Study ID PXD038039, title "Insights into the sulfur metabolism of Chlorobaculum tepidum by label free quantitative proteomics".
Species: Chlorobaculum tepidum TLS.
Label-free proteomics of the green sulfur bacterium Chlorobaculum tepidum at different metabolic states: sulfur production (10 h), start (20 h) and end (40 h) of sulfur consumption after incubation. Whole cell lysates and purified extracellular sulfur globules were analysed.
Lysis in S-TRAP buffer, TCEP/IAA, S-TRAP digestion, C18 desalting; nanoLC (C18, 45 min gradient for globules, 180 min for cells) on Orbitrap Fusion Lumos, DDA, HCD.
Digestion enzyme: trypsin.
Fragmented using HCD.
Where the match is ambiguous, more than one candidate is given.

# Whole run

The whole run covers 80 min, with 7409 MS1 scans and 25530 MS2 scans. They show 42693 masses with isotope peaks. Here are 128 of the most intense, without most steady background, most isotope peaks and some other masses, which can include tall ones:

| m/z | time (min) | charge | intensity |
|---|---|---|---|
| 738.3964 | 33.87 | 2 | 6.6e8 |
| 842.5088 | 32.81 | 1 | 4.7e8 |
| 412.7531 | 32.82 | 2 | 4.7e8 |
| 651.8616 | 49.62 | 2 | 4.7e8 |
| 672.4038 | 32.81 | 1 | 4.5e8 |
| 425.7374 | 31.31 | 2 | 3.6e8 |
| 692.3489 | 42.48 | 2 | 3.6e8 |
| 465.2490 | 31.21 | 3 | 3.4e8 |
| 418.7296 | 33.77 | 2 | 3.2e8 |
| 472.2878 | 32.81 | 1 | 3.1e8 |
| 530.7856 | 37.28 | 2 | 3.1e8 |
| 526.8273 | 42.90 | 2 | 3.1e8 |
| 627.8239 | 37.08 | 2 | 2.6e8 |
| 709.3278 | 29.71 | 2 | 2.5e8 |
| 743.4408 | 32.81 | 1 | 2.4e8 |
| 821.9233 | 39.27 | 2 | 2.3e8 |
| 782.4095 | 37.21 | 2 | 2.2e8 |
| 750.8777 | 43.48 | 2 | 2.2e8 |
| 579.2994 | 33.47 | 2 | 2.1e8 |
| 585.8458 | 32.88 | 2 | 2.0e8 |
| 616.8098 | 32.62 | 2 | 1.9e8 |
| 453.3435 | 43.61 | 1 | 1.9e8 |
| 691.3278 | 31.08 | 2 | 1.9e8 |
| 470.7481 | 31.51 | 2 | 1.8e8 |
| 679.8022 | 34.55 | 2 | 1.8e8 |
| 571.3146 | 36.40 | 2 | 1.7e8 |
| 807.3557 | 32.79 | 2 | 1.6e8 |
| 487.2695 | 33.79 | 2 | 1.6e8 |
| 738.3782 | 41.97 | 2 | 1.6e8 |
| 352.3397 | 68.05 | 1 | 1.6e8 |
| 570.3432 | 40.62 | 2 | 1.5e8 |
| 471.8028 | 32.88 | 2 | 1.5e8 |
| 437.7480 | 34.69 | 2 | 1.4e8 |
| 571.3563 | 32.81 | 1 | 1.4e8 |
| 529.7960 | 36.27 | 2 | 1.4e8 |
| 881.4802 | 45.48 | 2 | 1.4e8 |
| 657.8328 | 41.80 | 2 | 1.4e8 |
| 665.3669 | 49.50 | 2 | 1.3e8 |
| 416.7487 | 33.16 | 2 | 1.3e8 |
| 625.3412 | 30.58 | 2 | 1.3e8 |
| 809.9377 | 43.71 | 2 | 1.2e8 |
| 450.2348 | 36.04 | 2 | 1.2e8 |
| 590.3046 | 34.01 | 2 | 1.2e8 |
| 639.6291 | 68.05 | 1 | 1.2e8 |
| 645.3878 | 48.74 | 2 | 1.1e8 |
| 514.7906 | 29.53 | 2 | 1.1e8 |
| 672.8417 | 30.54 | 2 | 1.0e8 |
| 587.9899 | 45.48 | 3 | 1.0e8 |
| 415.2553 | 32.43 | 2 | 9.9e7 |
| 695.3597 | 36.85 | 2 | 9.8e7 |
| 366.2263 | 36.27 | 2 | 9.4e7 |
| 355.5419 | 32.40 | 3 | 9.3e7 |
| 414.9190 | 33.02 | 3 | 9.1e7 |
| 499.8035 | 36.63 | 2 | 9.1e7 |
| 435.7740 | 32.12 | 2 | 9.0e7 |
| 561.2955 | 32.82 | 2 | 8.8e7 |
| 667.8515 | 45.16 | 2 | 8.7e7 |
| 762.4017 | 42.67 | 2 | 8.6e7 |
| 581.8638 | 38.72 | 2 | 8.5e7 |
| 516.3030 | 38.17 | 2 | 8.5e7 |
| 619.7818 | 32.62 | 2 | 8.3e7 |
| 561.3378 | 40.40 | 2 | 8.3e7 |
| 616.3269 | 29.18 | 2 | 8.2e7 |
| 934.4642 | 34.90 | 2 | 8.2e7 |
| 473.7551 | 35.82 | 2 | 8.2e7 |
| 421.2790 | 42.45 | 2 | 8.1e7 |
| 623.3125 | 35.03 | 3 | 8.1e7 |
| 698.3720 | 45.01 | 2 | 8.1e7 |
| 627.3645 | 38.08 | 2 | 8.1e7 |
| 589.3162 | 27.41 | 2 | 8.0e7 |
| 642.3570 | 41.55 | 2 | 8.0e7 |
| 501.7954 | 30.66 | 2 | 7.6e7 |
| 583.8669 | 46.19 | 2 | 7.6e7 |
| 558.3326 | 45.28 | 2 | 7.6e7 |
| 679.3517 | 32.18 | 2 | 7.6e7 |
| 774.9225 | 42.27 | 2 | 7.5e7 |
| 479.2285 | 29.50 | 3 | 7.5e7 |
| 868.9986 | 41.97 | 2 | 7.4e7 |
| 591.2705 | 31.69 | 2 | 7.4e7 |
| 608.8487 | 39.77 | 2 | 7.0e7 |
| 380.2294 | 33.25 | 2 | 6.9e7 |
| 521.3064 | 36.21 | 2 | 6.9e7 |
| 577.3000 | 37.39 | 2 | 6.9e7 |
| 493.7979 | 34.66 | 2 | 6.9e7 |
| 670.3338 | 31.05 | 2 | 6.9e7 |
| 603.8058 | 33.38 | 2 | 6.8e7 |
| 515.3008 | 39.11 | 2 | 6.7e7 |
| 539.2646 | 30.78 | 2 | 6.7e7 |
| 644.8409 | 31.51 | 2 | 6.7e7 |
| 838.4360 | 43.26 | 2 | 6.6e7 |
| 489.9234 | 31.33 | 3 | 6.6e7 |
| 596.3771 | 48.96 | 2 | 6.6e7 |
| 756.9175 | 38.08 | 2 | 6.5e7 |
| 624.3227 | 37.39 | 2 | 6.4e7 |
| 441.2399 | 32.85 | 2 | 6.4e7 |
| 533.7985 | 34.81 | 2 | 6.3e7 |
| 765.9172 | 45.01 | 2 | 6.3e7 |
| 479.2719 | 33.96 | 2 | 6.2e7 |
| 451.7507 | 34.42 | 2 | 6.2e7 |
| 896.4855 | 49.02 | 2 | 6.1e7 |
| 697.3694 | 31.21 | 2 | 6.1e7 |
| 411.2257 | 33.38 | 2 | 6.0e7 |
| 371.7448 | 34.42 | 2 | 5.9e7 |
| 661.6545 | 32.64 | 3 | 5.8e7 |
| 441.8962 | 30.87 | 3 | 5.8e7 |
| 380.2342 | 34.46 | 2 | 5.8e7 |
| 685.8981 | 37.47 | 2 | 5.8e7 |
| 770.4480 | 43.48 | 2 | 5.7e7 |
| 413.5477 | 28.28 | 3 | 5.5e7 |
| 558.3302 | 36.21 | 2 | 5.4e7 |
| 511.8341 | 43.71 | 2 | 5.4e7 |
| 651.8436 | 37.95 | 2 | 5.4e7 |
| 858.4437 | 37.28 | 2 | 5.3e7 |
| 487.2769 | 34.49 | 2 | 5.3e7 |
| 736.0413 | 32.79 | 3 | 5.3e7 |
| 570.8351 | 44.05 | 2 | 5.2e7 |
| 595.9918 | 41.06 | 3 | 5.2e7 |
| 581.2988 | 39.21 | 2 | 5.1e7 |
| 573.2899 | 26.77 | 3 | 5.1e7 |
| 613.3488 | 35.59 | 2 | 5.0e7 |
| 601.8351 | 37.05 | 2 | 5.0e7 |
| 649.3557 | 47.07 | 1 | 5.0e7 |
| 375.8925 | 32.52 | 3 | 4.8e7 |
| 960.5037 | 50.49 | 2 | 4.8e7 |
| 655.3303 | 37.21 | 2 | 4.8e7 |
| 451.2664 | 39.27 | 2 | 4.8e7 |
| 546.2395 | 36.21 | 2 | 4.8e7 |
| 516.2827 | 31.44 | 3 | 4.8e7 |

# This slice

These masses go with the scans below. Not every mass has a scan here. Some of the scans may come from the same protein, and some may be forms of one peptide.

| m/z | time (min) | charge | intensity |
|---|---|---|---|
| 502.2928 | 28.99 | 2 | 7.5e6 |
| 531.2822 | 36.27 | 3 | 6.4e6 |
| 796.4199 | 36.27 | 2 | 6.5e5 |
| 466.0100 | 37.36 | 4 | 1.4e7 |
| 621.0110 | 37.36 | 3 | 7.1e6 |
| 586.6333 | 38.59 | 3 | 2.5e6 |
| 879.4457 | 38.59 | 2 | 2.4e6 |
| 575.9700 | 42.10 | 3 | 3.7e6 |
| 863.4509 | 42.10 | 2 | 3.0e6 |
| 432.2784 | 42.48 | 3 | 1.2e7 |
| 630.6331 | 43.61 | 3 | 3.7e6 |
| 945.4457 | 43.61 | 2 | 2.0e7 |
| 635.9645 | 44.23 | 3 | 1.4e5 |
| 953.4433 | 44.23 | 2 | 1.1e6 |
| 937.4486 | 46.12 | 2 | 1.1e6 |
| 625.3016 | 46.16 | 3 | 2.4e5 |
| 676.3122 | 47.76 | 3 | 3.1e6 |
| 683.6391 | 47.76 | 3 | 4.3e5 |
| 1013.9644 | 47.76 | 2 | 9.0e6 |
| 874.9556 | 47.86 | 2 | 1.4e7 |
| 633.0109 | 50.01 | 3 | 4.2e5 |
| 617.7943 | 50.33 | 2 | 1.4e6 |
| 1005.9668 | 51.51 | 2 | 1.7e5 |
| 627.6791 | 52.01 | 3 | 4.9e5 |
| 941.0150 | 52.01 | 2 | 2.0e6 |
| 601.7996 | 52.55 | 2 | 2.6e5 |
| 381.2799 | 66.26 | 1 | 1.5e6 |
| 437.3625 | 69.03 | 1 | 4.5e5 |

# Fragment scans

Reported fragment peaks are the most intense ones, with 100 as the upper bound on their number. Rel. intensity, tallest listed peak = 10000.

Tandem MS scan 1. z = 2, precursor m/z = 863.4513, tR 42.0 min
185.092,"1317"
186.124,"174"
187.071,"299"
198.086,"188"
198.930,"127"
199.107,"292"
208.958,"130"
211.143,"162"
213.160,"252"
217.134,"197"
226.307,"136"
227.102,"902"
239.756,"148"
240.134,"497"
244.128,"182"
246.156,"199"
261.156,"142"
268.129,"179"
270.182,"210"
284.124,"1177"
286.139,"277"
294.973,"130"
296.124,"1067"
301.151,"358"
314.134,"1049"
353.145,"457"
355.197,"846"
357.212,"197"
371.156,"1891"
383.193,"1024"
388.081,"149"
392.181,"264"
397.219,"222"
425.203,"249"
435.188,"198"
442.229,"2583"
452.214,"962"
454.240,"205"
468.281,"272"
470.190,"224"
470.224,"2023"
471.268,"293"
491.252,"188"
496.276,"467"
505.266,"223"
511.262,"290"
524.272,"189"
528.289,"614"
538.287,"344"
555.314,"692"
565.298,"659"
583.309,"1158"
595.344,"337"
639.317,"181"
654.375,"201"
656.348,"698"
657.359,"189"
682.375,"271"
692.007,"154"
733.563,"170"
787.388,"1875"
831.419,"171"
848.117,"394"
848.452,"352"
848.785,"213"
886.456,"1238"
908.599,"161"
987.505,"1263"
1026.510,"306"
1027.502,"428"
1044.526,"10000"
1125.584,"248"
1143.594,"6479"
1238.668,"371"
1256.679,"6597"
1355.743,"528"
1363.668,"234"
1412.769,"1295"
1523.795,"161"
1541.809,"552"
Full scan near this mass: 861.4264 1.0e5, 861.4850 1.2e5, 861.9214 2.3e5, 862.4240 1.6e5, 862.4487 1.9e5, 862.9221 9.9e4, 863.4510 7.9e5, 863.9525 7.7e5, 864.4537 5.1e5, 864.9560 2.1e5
Peak annotations:
m/z 1044.526: y11
m/z 1256.679: y13
m/z 1143.594: y12
m/z 442.229: a5
m/z 470.224: b5
m/z 371.156: b4
m/z 787.388: y8
m/z 185.092: b2
m/z 1412.769: y15
m/z 987.505: y10
m/z 886.456: y9
m/z 284.124: int PEG
m/z 583.309: b6
m/z 296.124: b3-18
m/z 314.134: b3
m/z 383.193: int PEGV
m/z 452.214: b5-18
m/z 227.102: int PE
m/z 656.348: y7
m/z 555.314: a6
m/z 565.298: b6-18
m/z 528.289: y6
m/z 1541.809: y16
m/z 1355.743: y14
m/z 240.134: int PAA
m/z 496.276: int PEGVL
m/z 353.145: b4-18
m/z 1027.502: y11-17
m/z 1238.668: y13-18
m/z 595.344: int PEGVLV
m/z 1026.510: y11-18
m/z 187.071: int EG
m/z 471.268: y5
m/z 199.107: int PE-28
m/z 511.262: y6-17
m/z 286.139: a3
m/z 682.375: b7
m/z 213.160: int VL
m/z 1125.584: y12-18
m/z 397.219: y4-17
m/z 270.182: int GVL
m/z 454.240: y5-17
m/z 246.156: y2
m/z 357.212: int VGTV
m/z 639.317: y7-17
m/z 1523.795: y16-18
Peptide: SPEGVLVGTVMQGGPAAR
Match probability: 99%
Not ruled out: none

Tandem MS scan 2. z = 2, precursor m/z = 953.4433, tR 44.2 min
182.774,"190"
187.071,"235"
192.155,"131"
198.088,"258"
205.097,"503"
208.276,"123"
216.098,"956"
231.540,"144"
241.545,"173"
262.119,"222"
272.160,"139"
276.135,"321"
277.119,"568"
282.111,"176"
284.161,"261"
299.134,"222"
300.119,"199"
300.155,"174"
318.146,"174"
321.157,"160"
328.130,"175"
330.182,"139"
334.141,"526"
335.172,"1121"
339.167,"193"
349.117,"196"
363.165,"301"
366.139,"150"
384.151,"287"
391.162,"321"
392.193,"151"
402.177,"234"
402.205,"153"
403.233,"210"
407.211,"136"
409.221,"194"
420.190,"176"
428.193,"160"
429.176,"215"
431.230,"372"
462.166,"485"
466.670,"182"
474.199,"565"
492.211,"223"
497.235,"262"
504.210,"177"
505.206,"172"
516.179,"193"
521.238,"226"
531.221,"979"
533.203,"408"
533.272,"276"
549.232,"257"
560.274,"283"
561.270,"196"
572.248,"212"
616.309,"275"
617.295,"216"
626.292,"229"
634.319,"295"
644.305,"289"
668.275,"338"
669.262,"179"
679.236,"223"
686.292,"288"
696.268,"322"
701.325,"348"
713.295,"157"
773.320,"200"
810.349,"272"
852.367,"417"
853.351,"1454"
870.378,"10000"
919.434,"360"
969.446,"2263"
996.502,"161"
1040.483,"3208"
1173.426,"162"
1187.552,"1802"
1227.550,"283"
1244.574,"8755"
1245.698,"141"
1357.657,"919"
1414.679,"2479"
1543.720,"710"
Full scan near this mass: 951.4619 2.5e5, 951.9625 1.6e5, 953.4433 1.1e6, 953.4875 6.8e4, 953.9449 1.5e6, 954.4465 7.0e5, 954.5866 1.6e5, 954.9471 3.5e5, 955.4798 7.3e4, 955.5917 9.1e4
Peak annotations:
m/z 870.378: y7
m/z 1244.574: y11
m/z 1040.483: y9
m/z 1414.679: y13
m/z 969.446: y8
m/z 1187.552: y10
m/z 853.351: y7-17
m/z 335.172: a4
m/z 531.221: b6-18
m/z 216.098: b3
m/z 1357.657: y12
m/z 1543.720: y14
m/z 277.119: int FE
m/z 474.199: b5-18
m/z 334.141: int GFE
m/z 205.097: int GF
m/z 462.166: int PSNM[Dioxidation]
m/z 852.367: y7-18
m/z 533.203: int PSNM[Dioxidation]A
m/z 919.434: b10-18
m/z 701.325: b8-18
m/z 696.268: int PSNM[Dioxidation]AY
m/z 391.162: int GGFE
m/z 276.135: int GFA
m/z 363.165: b4
m/z 644.305: b7-18
m/z 686.292: y5
m/z 1227.550: y11-17
m/z 284.161: int VPS
m/z 198.088: b3-18
m/z 549.232: b6
m/z 187.071: int EG
m/z 521.238: a6
m/z 492.211: b5
m/z 262.119: int GGF
m/z 299.134: int PSN
m/z 572.248: y4
m/z 773.320: y6
m/z 349.117: int NM[Dioxidation]A
m/z 409.221: y3
m/z 669.262: y5-17
m/z 300.155: int EGI
m/z 321.157: y2-17
m/z 392.193: y3-17
Peptide: TGGFEGIGFAVPSNM[Dioxidation]AYR
Match probability: 90%
Not ruled out: none

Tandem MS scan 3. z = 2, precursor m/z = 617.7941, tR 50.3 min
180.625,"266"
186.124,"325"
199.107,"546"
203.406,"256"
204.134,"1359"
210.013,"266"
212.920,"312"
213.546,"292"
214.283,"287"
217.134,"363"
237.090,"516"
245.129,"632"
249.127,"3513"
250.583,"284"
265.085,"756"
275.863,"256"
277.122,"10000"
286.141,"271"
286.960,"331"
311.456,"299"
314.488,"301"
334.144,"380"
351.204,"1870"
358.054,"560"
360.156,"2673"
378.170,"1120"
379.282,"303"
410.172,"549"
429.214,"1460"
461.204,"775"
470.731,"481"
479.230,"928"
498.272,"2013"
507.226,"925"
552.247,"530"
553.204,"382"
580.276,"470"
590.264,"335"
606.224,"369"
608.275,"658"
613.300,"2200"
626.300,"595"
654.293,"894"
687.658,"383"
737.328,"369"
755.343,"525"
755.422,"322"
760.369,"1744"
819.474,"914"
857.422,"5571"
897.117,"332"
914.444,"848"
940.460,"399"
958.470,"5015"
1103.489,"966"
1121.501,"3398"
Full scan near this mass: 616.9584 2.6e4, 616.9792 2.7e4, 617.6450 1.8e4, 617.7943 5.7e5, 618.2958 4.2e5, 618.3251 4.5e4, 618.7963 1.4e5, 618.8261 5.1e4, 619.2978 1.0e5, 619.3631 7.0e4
Peak annotations:
m/z 277.122: b2
m/z 857.422: y7
m/z 958.470: y8
m/z 249.127: a2
m/z 1121.501: y9
m/z 360.156: b3-18
m/z 613.300: y5
m/z 498.272: y4
m/z 351.204: y3
m/z 760.369: y6
m/z 429.214: y7^2+
m/z 204.134: y2
m/z 378.170: b3
m/z 1103.489: y9-18
m/z 507.226: int PFDF
m/z 654.293: int PFDFF
m/z 461.204: int TPFD
m/z 265.085: int M[Dioxidation]T
m/z 245.129: int PF
m/z 410.172: int FDF
m/z 199.107: int TP
m/z 552.247: y9-18^2+
m/z 237.090: int M[Dioxidation]T-28
m/z 470.731: y8-18^2+
m/z 940.460: y8-18
m/z 217.134: int PF-28
m/z 186.124: y2-18
Peptide: IM[Dioxidation]TPFDFFGK
Match probability: 90%
Not ruled out: none

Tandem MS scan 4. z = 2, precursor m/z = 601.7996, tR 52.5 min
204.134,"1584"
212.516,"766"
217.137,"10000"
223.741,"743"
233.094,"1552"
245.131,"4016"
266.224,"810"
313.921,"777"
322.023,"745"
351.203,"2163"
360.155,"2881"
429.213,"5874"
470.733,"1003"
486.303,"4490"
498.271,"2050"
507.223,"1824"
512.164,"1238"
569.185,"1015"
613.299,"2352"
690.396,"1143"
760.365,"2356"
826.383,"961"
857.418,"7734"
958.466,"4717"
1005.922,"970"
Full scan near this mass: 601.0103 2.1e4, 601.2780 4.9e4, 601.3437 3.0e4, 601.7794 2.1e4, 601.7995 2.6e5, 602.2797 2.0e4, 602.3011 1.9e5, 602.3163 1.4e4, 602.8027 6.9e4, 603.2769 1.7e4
Against scan 3, the neutral mass is about 31.99 Da lighter. Recurring here: that scan's y2, y3, y4, y5, y6, y7, y7^2+ and y8. Shifted by that mass: scan 3's b2 to 245.131.
Peak annotations:
m/z 217.137: a2
m/z 857.418: y7
m/z 429.213: y7^2+
m/z 958.466: y8
m/z 245.131: b2
m/z 360.155: int PFD
m/z 760.365: y6
m/z 613.299: y5
m/z 351.203: y3
m/z 498.271: y4
m/z 507.223: int PFDF
m/z 204.134: y2
m/z 233.094: int MT
m/z 470.733: y8-18^2+
Peptide: IMTPFDFFGK
Match probability: 99%
Not ruled out: none

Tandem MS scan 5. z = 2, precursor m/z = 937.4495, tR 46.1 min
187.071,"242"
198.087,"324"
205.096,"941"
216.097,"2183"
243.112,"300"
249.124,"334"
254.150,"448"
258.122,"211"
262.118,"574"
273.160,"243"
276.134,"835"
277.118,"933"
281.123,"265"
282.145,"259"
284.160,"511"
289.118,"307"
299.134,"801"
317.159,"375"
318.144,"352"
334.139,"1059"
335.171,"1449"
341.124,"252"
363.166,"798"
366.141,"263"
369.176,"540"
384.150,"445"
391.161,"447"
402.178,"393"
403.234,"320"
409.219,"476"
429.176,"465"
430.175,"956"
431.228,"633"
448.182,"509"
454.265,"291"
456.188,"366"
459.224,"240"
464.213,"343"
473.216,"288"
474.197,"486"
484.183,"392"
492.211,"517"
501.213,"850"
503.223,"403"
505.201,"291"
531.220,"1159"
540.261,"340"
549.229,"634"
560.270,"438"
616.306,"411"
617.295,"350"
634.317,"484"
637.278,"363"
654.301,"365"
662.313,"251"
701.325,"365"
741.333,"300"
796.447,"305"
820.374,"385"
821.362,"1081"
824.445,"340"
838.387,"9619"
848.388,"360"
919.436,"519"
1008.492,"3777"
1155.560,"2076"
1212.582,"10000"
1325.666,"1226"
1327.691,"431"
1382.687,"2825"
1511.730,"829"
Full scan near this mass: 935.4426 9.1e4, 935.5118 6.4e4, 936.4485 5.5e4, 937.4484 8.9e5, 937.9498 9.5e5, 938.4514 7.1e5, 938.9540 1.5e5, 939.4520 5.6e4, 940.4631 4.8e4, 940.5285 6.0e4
Against scan 2, the neutral mass is about 31.99 Da lighter. The peaks in common include that scan's b3, b4, b5, b6 and y3. Moved by the same mass: that scan's y4 to 540.261, y5 to 654.301, y6 to 741.333, y7 to 838.387, y9 to 1008.492.
Peak annotations:
m/z 1212.582: y11
m/z 838.387: y7
m/z 1008.492: y9
m/z 1382.687: y13
m/z 216.097: b3
m/z 1155.560: y10
m/z 335.171: a4
m/z 1325.666: y12
m/z 531.220: b6-18
m/z 821.362: y7-17
m/z 334.139: int GFE
m/z 430.175: int PSNM
m/z 205.096: int GF
m/z 277.118: int FE
m/z 501.213: int PSNMA
m/z 276.134: int GFA
m/z 1511.730: y14
m/z 299.134: int PSN
m/z 363.166: b4
m/z 549.229: b6
m/z 262.118: int GGF
m/z 919.436: b10-18
m/z 492.211: b5
m/z 284.160: int VPS
m/z 474.197: b5-18
m/z 634.317: a7
m/z 409.219: y3
m/z 391.161: int GGFE
m/z 820.374: y7-18
m/z 654.301: y5
m/z 701.325: b8-18
m/z 637.278: y5-17
m/z 848.388: b9-18
m/z 464.213: a5
m/z 540.261: y4
m/z 249.124: int FE-28
m/z 198.087: b3-18
m/z 741.333: y6
m/z 281.123: int PSN-18
m/z 662.313: b7
m/z 187.071: int EG
Peptide: TGGFEGIGFAVPSNMAYR
Match probability: 99%
Not ruled out: none

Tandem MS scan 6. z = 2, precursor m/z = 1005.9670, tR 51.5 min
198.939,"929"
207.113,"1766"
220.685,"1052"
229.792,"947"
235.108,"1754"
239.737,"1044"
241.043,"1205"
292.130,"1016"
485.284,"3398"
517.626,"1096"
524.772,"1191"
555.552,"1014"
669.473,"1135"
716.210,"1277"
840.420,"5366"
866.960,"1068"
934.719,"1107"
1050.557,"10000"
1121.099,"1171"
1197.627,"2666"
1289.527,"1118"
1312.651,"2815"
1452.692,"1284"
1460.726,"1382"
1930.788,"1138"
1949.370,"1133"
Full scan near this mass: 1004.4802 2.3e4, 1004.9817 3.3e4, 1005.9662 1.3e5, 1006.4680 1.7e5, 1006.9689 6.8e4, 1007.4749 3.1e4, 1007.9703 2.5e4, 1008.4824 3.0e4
Peak annotations:
m/z 1050.557: y9
m/z 840.420: y7
m/z 485.284: y4
m/z 1312.651: y11
m/z 1197.627: y10
m/z 207.113: a2
m/z 235.108: b2
m/z 292.130: b3
Peptide: SFGEMFDFPLPEEPNVR
Match probability: 90%
Not ruled out: none

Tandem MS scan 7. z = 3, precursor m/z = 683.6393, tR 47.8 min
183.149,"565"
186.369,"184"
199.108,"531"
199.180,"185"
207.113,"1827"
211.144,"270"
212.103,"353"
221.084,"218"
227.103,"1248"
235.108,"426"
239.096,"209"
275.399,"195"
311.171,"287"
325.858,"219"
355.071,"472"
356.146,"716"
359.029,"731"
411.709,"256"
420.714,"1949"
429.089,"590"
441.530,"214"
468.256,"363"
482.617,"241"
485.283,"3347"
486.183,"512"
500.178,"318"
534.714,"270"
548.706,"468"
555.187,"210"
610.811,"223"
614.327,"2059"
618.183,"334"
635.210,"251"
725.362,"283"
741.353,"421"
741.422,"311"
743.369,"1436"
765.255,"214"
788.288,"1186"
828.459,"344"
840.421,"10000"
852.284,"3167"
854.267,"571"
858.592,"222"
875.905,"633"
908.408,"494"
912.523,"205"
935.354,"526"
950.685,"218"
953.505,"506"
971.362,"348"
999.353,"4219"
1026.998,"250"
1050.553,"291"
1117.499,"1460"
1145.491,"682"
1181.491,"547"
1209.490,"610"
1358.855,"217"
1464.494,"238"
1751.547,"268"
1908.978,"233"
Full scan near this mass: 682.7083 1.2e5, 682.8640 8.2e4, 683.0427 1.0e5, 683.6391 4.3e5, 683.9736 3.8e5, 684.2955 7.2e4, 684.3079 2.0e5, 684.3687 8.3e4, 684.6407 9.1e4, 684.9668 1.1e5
Compared with scan 6, the neutral mass is about 37.98 Da heavier. The peaks in common include that scan's b2, y4, y7 and y9.
Peak annotations:
m/z 840.421: y7
m/z 999.353: b8
m/z 485.283: y4
m/z 852.284: b7
m/z 614.327: y5
m/z 420.714: y7^2+
m/z 207.113: a2
m/z 743.369: y6
m/z 227.103: int PE
m/z 788.288: b7-64
m/z 356.146: int PEE
m/z 1145.491: b10-64
m/z 1209.490: b10
m/z 183.149: int PL-28
m/z 1181.491: a10
m/z 199.108: int PE-28
m/z 935.354: b8-64
m/z 953.505: y8
m/z 235.108: b2
m/z 741.353: y12^2+
m/z 468.256: y4-17
m/z 212.103: int PN
m/z 971.362: a8
m/z 1050.553: y9
m/z 311.171: int PNV
m/z 725.362: y6-18
m/z 211.144: int PL
m/z 411.709: y7-18^2+
Peptide: SFGEM[Oxidation]FDFPLPEEPNVR with a sodium ion in place of a proton (+21.982 Da); the site is not settled
Match probability: 90%
Not ruled out: none

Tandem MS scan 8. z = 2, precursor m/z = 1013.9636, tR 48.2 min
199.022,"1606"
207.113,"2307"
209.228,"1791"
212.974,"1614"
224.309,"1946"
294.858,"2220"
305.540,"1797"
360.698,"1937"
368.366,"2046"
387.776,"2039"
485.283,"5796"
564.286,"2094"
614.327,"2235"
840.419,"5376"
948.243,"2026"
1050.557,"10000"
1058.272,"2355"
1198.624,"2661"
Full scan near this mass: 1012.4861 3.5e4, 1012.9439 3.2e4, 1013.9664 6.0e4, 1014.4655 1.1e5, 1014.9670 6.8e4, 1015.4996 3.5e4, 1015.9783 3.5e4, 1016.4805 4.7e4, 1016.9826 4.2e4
Compared with scan 6, this peptide measures about 15.99 Da heavier. Recurring here: that scan's y4, y7 and y9.
Peak annotations:
m/z 1050.557: y9
m/z 485.283: y4
m/z 840.419: y7
m/z 207.113: a2
m/z 614.327: y5
Peptide: SFGEM[Oxidation]FDFPLPEEPNVR
Match probability: 90%
Not ruled out: none

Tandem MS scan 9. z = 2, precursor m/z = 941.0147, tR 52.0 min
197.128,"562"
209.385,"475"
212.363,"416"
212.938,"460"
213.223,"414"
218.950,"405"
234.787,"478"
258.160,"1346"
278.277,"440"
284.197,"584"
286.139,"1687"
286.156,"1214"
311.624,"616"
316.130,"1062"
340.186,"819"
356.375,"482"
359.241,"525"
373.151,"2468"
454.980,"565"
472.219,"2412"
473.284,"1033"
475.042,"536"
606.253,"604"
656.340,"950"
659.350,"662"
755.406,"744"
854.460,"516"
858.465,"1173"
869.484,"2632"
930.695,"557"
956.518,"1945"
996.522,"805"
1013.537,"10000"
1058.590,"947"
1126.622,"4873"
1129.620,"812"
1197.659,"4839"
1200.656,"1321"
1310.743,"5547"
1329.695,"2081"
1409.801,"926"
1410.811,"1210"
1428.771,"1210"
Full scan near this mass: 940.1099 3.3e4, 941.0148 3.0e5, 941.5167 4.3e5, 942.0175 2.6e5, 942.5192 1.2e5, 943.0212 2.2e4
Peak annotations:
m/z 1013.537: y10
m/z 1310.743: y13
m/z 1126.622: y11
m/z 1197.659: y12
m/z 869.484: y8
m/z 373.151: int GEW
m/z 472.219: b4
m/z 956.518: y9
m/z 286.139: b3
m/z 258.160: int WV-28
m/z 286.156: int WV
m/z 1410.811: y14 iso1
m/z 316.130: int EW
m/z 473.284: y4
m/z 1409.801: y14
m/z 755.406: b7
m/z 659.350: y6
m/z 284.197: int VLA
m/z 359.241: y3
m/z 854.460: y16-17^2+
Peptide: VGEWVLAIGSPLGENLAR
Match probability: 99%
Not ruled out: none

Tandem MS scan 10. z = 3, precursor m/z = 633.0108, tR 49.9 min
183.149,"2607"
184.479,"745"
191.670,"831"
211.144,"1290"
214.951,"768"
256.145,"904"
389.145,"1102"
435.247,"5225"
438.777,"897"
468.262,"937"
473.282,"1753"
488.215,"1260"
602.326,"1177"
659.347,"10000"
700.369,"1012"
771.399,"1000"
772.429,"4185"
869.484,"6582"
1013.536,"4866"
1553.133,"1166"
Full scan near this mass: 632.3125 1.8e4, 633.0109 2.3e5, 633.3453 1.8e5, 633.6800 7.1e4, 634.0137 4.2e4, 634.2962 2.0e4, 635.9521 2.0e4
Relative to scan 9, this peptide measures about 16.00 Da heavier. Recurring here: that scan's y4, y6, y8 and y10. Moved by the same mass: that scan's b4 to 488.215, b7 to 771.399.
Peak annotations:
m/z 659.347: y6
m/z 869.484: y8
m/z 435.247: y8^2+
m/z 1013.536: y10
m/z 772.429: y7
m/z 183.149: int PL-28
m/z 473.282: y4
m/z 211.144: int PL
m/z 488.215: b4
m/z 602.326: y5
m/z 389.145: int GEW[Oxidation]
m/z 700.369: b6
m/z 771.399: b7
Peptide: VGEW[Oxidation]VLAIGSPLGENLAR
Match probability: 70%
Not ruled out: something else (30%)

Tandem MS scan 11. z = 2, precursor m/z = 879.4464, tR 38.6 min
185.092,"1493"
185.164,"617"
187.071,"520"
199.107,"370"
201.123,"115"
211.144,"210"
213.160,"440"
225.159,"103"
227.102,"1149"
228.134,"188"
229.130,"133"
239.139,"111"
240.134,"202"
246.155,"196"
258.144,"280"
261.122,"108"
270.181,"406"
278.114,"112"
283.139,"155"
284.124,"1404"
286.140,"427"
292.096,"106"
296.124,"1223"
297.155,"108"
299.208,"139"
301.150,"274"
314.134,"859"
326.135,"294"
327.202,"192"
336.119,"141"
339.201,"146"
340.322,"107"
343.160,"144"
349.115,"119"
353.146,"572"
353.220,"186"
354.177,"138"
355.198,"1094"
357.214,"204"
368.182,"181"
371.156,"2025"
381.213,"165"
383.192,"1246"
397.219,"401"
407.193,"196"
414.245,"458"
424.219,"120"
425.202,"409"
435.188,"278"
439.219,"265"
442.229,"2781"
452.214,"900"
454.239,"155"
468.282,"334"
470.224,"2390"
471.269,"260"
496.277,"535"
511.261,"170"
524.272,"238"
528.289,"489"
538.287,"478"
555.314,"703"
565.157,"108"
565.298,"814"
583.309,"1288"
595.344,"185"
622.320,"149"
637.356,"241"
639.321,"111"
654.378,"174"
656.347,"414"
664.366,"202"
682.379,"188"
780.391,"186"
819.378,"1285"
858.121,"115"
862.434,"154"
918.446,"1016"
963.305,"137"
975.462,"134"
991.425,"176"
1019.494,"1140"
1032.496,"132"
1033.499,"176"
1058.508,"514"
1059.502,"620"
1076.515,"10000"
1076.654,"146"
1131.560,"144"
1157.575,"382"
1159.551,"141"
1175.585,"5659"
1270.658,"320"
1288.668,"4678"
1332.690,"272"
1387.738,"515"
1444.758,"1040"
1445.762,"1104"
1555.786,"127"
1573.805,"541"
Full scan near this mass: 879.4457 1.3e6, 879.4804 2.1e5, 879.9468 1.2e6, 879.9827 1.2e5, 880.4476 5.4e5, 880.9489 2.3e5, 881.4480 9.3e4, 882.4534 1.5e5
Relative to scan 1, the neutral mass is about 31.99 Da heavier. Recurring here: that scan's b4, b5, b6, b7, y2, y5, y6 and y7. Shifted by that mass: scan 1's y8 to 819.378, y9 to 918.446, y10 to 1019.494, y11 to 1076.515, y12 to 1175.585.
Peak annotations:
m/z 1076.515: y11
m/z 1175.585: y12
m/z 1288.668: y13
m/z 442.229: a5
m/z 470.224: b5
m/z 371.156: b4
m/z 185.092: b2
m/z 284.124: int PEG
m/z 583.309: b6
m/z 819.378: y8
m/z 383.192: int PEGV
m/z 296.124: b3-18
m/z 227.102: int PE
m/z 1019.494: y10
m/z 1445.762: y15 iso1
m/z 1444.758: y15
m/z 918.446: y9
m/z 452.214: b5-18
m/z 314.134: b3
m/z 565.298: b6-18
m/z 555.314: a6
m/z 185.164: int VL-28
m/z 353.146: b4-18
m/z 1573.805: y16
m/z 496.277: int PEGVL
m/z 187.071: int EG
m/z 1387.738: y14
m/z 1058.508: y11-18
m/z 528.289: y6
m/z 414.245: y4
m/z 213.160: int VL
m/z 286.140: a3
m/z 656.347: y7
m/z 270.181: int GVL
m/z 397.219: y4-17
m/z 1157.575: y12-18
m/z 199.107: int PE-28
m/z 1270.658: y13-18
m/z 258.144: int VGT
m/z 471.269: y5
m/z 357.214: int VGTV
m/z 240.134: int PAA
m/z 664.366: b7-18
m/z 246.155: y2
m/z 682.379: b7
m/z 595.344: int PEGVLV
m/z 654.378: a7
m/z 511.261: y6-17
m/z 283.139: int GGPA
m/z 454.239: y5-17
m/z 343.160: a4
m/z 229.130: y2-17
m/z 1555.786: y16-18
m/z 349.115: int M[Dioxidation]QG
m/z 201.123: int TV
m/z 639.321: y7-17
m/z 297.155: int GPAA
m/z 292.096: int M[Dioxidation]Q
Peptide: SPEGVLVGTVM[Dioxidation]QGGPAAR
Match probability: 90%
Not ruled out: none

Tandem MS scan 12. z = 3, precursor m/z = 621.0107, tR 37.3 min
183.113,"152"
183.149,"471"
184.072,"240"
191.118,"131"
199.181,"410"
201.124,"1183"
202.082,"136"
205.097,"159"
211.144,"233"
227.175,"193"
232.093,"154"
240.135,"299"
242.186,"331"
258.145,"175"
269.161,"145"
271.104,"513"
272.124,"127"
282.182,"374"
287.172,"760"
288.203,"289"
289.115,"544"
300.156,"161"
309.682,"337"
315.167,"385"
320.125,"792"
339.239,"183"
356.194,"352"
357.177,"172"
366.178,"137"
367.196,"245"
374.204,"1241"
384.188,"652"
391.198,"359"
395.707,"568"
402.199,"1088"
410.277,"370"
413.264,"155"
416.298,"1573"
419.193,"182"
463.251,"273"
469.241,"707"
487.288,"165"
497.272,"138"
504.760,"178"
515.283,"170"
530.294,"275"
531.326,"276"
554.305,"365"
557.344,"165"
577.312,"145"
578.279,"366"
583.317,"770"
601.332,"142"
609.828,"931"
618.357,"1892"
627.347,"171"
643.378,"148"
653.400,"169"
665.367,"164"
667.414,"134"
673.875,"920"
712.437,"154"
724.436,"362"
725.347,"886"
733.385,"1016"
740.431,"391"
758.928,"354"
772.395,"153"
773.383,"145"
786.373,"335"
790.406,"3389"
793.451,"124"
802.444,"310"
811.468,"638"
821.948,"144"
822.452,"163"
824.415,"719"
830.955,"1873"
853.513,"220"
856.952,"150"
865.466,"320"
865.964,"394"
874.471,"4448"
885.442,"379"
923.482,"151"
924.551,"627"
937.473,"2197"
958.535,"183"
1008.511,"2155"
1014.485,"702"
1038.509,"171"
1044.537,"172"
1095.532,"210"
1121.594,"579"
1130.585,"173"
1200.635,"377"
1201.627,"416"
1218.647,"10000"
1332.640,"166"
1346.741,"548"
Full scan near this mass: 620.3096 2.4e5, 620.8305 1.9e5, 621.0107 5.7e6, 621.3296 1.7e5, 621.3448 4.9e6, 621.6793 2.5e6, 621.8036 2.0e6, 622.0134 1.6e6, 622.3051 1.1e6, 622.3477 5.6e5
Peak annotations:
m/z 1218.647: y11
m/z 874.471: y17^2+
m/z 790.406: y7
m/z 937.473: y8
m/z 1008.511: y9
m/z 618.357: y5
m/z 830.955: y16^2+
m/z 416.298: y3
m/z 374.204: a5
m/z 201.124: b2
m/z 402.199: b5
m/z 733.385: y6
m/z 609.828: y11^2+
m/z 673.875: y12^2+
m/z 320.125: int FGD
m/z 583.317: y17^3+
m/z 469.241: y8^2+
m/z 384.188: b5-18
m/z 924.551: b10
m/z 1121.594: y10
m/z 395.707: y7^2+
m/z 1346.741: y12
m/z 289.115: int SGSG
m/z 183.149: int PI-28
m/z 1201.627: y11-17
m/z 865.964: y17-17^2+
m/z 740.431: b8
m/z 315.167: int GSGL
m/z 1200.635: y11-18
m/z 282.182: int PIA
m/z 410.277: int KPIA
m/z 554.305: y16^3+
m/z 758.928: y14^2+
m/z 309.682: y5^2+
m/z 242.186: int LK
m/z 865.466: y17-18^2+
m/z 802.444: y15^2+
m/z 240.135: b3-18
m/z 288.203: y2
m/z 531.326: y4
m/z 367.196: y6^2+
m/z 184.072: int GSG-18
m/z 211.144: int PI
m/z 853.513: b9
m/z 339.239: int LKP
m/z 504.760: y9^2+
m/z 258.145: b3
m/z 515.283: b6
m/z 487.288: a6
m/z 665.367: y12-17^2+
m/z 822.452: y16-18^2+ iso1
m/z 205.097: int FG
m/z 232.093: int SGS
m/z 712.437: a8
m/z 772.395: y7-18
m/z 183.113: b2-18
m/z 643.378: b7
m/z 773.383: y7-17
m/z 821.948: y16-18^2+
m/z 601.332: y5-17
m/z 497.272: b6-18
m/z 202.082: int GSG
Peptide: ISGSGLKPIAFGDSDKLR
Match probability: 99%
Not ruled out: none

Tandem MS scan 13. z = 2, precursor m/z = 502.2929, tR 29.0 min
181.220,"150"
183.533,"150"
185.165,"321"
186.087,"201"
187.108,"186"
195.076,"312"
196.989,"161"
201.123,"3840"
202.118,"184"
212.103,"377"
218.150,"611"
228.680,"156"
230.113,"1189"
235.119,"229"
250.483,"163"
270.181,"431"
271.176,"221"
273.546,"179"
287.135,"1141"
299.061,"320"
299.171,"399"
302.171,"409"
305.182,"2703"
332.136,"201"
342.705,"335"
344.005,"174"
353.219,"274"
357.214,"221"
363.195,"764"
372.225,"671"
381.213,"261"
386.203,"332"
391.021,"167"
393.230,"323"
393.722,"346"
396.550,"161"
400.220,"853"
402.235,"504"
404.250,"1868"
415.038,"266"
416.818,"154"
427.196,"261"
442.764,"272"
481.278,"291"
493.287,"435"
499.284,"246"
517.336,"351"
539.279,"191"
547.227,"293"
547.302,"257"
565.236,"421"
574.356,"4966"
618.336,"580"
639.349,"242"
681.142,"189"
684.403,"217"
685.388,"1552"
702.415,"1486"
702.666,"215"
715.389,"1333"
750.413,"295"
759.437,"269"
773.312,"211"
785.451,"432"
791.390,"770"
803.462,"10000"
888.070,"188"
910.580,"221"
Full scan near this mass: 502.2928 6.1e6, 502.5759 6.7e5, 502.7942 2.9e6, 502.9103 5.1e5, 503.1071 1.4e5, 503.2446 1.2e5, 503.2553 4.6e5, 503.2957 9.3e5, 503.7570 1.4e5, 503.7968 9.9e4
Peak annotations:
m/z 803.462: y8
m/z 574.356: y6
m/z 201.123: b2
m/z 305.182: y3
m/z 404.250: y4
m/z 685.388: y7-17
m/z 702.415: y7
m/z 230.113: int TQ
m/z 287.135: int TQG
m/z 400.220: int TQGI
m/z 218.150: y2
m/z 402.235: y8^2+
m/z 493.287: parent-18^2+
m/z 785.451: y8-18
m/z 270.181: int GIV
m/z 302.171: b3
m/z 299.171: int QGI
m/z 212.103: int TQ-18
m/z 517.336: y5
m/z 393.722: y8-17^2+
m/z 342.705: y7-18^2+
m/z 386.203: int VTQG
m/z 393.230: y8-18^2+
m/z 442.764: y9-18^2+
m/z 357.214: int GIVS
m/z 684.403: y7-18
m/z 186.087: int QG
m/z 187.108: int VS
m/z 202.118: int TQ-28
Peptide: TVTQGIVSAK
Match probability: 99%
Not ruled out: none

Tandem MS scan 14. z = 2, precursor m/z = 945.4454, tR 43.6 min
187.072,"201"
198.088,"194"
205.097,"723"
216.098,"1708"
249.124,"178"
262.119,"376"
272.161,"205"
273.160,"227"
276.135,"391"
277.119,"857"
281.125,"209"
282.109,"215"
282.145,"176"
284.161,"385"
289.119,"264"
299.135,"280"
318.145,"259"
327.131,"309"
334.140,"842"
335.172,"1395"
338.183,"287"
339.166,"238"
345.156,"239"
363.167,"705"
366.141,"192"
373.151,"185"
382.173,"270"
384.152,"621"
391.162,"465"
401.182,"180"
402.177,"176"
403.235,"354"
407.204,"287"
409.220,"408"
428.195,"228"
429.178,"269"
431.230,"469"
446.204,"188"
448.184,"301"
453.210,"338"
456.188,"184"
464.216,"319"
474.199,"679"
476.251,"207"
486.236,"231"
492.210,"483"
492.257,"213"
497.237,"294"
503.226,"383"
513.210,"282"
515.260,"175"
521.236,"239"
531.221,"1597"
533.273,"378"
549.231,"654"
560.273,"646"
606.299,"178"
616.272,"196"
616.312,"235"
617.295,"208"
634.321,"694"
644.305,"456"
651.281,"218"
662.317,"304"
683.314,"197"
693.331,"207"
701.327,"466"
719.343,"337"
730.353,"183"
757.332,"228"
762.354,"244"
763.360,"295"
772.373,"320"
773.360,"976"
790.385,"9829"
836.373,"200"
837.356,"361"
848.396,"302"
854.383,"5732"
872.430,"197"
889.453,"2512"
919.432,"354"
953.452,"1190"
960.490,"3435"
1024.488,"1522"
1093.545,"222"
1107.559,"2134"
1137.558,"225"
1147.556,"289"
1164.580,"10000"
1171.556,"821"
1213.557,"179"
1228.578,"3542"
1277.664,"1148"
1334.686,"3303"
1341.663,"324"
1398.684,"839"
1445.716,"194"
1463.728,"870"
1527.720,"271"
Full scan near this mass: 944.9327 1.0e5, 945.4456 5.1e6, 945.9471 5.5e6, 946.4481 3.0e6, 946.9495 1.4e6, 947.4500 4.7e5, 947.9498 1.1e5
Compared with scan 5, the neutral mass is about 15.99 Da heavier. Recurring here: scan 5's b3, b4, b5, b6, b7 and y3. Shifted by that mass: that scan's y6 to 757.332, y7 to 854.383, y9 to 1024.488, y10 to 1171.556, y11 to 1228.578.
Peak annotations:
m/z 1164.580: y11-64
m/z 790.385: y7-64
m/z 854.383: y7
m/z 1228.578: y11
m/z 960.490: y9-64
m/z 1334.686: y13-64
m/z 889.453: y8-64
m/z 1107.559: y10-64
m/z 216.098: b3
m/z 531.221: b6-18
m/z 1024.488: y9
m/z 335.172: a4
m/z 953.452: y8
m/z 1277.664: y12-64
m/z 1463.728: y14-64
m/z 334.140: int GFE
m/z 1398.684: y13
m/z 1171.556: y10
m/z 363.167: b4
m/z 634.321: a7
m/z 474.199: b5-18
m/z 549.231: b6
m/z 492.210: b5
m/z 701.327: b8-18
m/z 391.162: int GGFE
m/z 644.305: b7-18
m/z 409.220: y3
m/z 276.135: int GFA
m/z 284.161: int VPS
m/z 262.119: int GGF
m/z 837.356: y7-17
m/z 919.432: b10-18
m/z 719.343: b8
m/z 1341.663: y12
m/z 464.216: a5
m/z 662.317: b7
m/z 848.396: b9-18
m/z 338.183: y2
m/z 299.135: int PSN
m/z 1527.720: y14
m/z 521.236: a6
m/z 345.156: b4-18
m/z 757.332: y6
m/z 492.257: y4-64
m/z 281.125: int PSN-18
m/z 693.331: y6-64
m/z 836.373: y7-18
m/z 198.088: b3-18
m/z 606.299: y5-64
Peptide: TGGFEGIGFAVPSNM[Oxidation]AYR
Match probability: 99%
Not ruled out: none

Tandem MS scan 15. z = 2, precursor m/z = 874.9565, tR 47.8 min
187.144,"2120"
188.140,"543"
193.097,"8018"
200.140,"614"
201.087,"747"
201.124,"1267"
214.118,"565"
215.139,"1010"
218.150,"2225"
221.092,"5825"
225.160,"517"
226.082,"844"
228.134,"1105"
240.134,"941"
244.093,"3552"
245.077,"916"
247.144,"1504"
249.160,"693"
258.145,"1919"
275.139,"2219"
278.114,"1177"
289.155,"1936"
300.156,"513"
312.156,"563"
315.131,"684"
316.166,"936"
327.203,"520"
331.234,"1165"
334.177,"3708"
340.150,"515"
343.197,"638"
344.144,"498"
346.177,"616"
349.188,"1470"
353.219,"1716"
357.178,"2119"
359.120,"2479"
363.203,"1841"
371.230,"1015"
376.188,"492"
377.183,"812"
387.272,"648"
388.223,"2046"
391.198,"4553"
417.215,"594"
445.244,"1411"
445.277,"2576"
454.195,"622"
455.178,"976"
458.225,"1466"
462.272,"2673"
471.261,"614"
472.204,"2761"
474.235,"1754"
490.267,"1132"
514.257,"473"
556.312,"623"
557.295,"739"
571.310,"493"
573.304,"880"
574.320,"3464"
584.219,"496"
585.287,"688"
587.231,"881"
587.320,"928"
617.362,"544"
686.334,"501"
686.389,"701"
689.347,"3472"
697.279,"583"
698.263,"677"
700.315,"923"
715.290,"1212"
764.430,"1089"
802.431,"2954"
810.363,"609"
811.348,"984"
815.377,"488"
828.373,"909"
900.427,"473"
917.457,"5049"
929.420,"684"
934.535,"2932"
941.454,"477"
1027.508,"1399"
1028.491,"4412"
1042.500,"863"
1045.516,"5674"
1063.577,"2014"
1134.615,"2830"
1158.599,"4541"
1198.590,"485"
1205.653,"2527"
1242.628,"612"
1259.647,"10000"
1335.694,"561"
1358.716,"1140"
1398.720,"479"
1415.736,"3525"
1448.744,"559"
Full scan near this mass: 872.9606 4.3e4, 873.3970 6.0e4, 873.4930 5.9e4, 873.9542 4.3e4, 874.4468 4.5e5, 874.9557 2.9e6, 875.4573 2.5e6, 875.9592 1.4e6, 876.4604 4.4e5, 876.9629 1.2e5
Peak annotations:
m/z 1259.647: y11
m/z 193.097: a2
m/z 221.092: b2
m/z 1045.516: y9
m/z 917.457: y8
m/z 391.198: b4
m/z 1158.599: y10
m/z 1028.491: y9-17
m/z 334.177: b3
m/z 244.093: int QD
m/z 1415.736: y13
m/z 689.347: y6
m/z 574.320: y5
m/z 802.431: y7
m/z 472.204: int QDID
m/z 462.272: a5
m/z 445.277: y4
m/z 359.120: int DEN
m/z 218.150: y2
m/z 187.144: int TI-28
m/z 357.178: int IQD
m/z 258.145: int GVT
m/z 363.203: a4
m/z 458.225: int TIQD
m/z 1027.508: y9-18
m/z 201.124: y2-17
m/z 331.234: y3
m/z 1358.716: y12
m/z 490.267: b5
m/z 228.134: int NI
m/z 371.230: int LGVT
m/z 215.139: int TI
m/z 240.134: int GVT-18
m/z 316.166: b3-18
m/z 245.077: int DE
m/z 573.304: b6-18
m/z 557.295: y5-17
m/z 686.389: b7-18
m/z 343.197: int TIQ
m/z 556.312: y5-18
m/z 200.140: y2-18
m/z 1242.628: y11-17
m/z 344.144: int DID
m/z 1398.720: y13-17
m/z 900.427: y8-17
m/z 514.257: y9-18^2+
Peptide: GYLGVTIQDIDENIAK
Match probability: 99%
Not ruled out: none

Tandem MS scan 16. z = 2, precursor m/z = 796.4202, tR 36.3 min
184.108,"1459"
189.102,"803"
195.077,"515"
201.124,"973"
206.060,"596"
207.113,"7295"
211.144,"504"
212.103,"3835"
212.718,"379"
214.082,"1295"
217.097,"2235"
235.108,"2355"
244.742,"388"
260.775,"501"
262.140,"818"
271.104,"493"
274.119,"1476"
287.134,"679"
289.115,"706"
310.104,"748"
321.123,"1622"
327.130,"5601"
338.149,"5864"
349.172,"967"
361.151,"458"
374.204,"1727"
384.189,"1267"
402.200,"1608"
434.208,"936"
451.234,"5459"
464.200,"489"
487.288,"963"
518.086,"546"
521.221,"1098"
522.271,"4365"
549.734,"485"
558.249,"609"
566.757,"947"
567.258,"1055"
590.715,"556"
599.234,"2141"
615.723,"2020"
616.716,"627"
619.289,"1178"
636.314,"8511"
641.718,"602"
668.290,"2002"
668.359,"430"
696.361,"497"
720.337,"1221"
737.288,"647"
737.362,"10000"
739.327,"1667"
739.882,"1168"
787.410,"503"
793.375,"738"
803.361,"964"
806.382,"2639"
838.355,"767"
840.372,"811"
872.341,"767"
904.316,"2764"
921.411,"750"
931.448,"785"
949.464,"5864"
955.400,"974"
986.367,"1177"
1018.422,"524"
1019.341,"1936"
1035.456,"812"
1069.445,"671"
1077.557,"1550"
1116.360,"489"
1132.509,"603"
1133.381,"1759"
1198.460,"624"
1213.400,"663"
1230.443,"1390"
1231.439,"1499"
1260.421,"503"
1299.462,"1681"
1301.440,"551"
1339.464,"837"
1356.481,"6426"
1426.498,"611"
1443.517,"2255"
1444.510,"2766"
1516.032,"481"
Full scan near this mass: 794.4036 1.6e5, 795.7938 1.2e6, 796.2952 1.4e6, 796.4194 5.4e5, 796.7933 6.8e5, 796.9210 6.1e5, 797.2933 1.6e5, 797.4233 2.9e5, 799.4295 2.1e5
Compared with scan 12, this peptide measures about 269.18 Da lighter. Shared peaks include scan 12's b2 and b5. Moved by the same mass: that scan's y4 to 262.140 (y2 here), y5 to 349.172 (y3 here), y6 to 464.200 (y4 here), y7 to 521.221 (y5 here), y8 to 668.290 (y6 here).
Peak annotations:
m/z 949.464: y9
m/z 668.290: y6
m/z 374.204: a5
m/z 739.327: y7
m/z 402.200: b5
m/z 1077.557: y10
m/z 384.189: b5-18
m/z 739.882: y15^2+
m/z 521.221: y5
m/z 201.124: b2
m/z 349.172: y3
m/z 262.140: y2
m/z 931.448: y9-18
m/z 787.410: parent-18^2+
m/z 696.361: y14^2+
m/z 464.200: y4
Peptide: ISGSGLKPIAFGDSDK
Match probability: 90%
Not ruled out: none

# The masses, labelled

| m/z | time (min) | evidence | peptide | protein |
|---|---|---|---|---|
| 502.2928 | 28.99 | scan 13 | TVTQGIVSAK | Serine protease (Q8KCH4) |
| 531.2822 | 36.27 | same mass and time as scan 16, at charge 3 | ISGSGLKPIAFGDSDK | Serine protease (Q8KCH4) |
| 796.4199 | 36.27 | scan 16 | ISGSGLKPIAFGDSDK | Serine protease (Q8KCH4) |
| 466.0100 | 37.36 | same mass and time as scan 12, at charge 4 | ISGSGLKPIAFGDSDKLR | Serine protease (Q8KCH4) |
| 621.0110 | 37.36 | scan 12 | ISGSGLKPIAFGDSDKLR | Serine protease (Q8KCH4) |
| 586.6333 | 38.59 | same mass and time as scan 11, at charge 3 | SPEGVLVGTVM[Dioxidation]QGGPAAR | Serine protease (Q8KCH4) |
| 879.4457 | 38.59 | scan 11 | SPEGVLVGTVM[Dioxidation]QGGPAAR | Serine protease (Q8KCH4) |
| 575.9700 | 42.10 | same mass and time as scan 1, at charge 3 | SPEGVLVGTVMQGGPAAR | Serine protease (Q8KCH4) |
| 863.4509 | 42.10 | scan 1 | SPEGVLVGTVMQGGPAAR | Serine protease (Q8KCH4) |
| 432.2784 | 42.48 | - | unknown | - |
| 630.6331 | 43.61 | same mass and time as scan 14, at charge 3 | TGGFEGIGFAVPSNM[Oxidation]AYR | Serine protease (Q8KCH4) |
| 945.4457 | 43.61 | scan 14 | TGGFEGIGFAVPSNM[Oxidation]AYR | Serine protease (Q8KCH4) |
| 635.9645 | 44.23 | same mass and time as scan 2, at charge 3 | TGGFEGIGFAVPSNM[Dioxidation]AYR | Serine protease (Q8KCH4) |
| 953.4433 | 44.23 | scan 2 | TGGFEGIGFAVPSNM[Dioxidation]AYR | Serine protease (Q8KCH4) |
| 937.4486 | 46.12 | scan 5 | TGGFEGIGFAVPSNMAYR | Serine protease (Q8KCH4) |
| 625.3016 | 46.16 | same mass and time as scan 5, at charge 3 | TGGFEGIGFAVPSNMAYR | Serine protease (Q8KCH4) |
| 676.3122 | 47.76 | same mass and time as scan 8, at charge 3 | SFGEM[Oxidation]FDFPLPEEPNVR | Serine protease (Q8KCH4) |
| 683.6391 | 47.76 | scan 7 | SFGEM[Oxidation]FDFPLPEEPNVR plus a sodium ion in place of a proton (+21.982 Da), site not determined | Serine protease (Q8KCH4) |
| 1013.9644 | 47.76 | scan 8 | SFGEM[Oxidation]FDFPLPEEPNVR | Serine protease (Q8KCH4) |
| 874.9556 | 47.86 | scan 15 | GYLGVTIQDIDENIAK | Serine protease (Q8KCH4) |
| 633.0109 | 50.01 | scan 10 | VGEW[Oxidation]VLAIGSPLGENLAR (uncertain) | Serine protease (Q8KCH4), if the peptide is right |
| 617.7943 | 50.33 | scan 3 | IM[Dioxidation]TPFDFFGK | Serine protease (Q8KCH4) |
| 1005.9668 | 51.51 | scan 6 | SFGEMFDFPLPEEPNVR | Serine protease (Q8KCH4) |
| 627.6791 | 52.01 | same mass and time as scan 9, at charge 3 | VGEWVLAIGSPLGENLAR | Serine protease (Q8KCH4) |
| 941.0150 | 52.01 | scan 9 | VGEWVLAIGSPLGENLAR | Serine protease (Q8KCH4) |
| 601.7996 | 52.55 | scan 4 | IMTPFDFFGK | Serine protease (Q8KCH4) |
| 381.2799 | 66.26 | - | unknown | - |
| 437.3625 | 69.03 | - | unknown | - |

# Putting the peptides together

- Scans 1, 2, 3, 4, 5, 6, 7, 8, 9, 11, 12, 13, 14, 15 and 16: 9 peptides of Serine protease (CT1447, Q8KCH4). These scans cover residues 94-120, 180-225, 272-289, 303-318 and 324-341 of its 505 residues. Scan 10 may belong here too.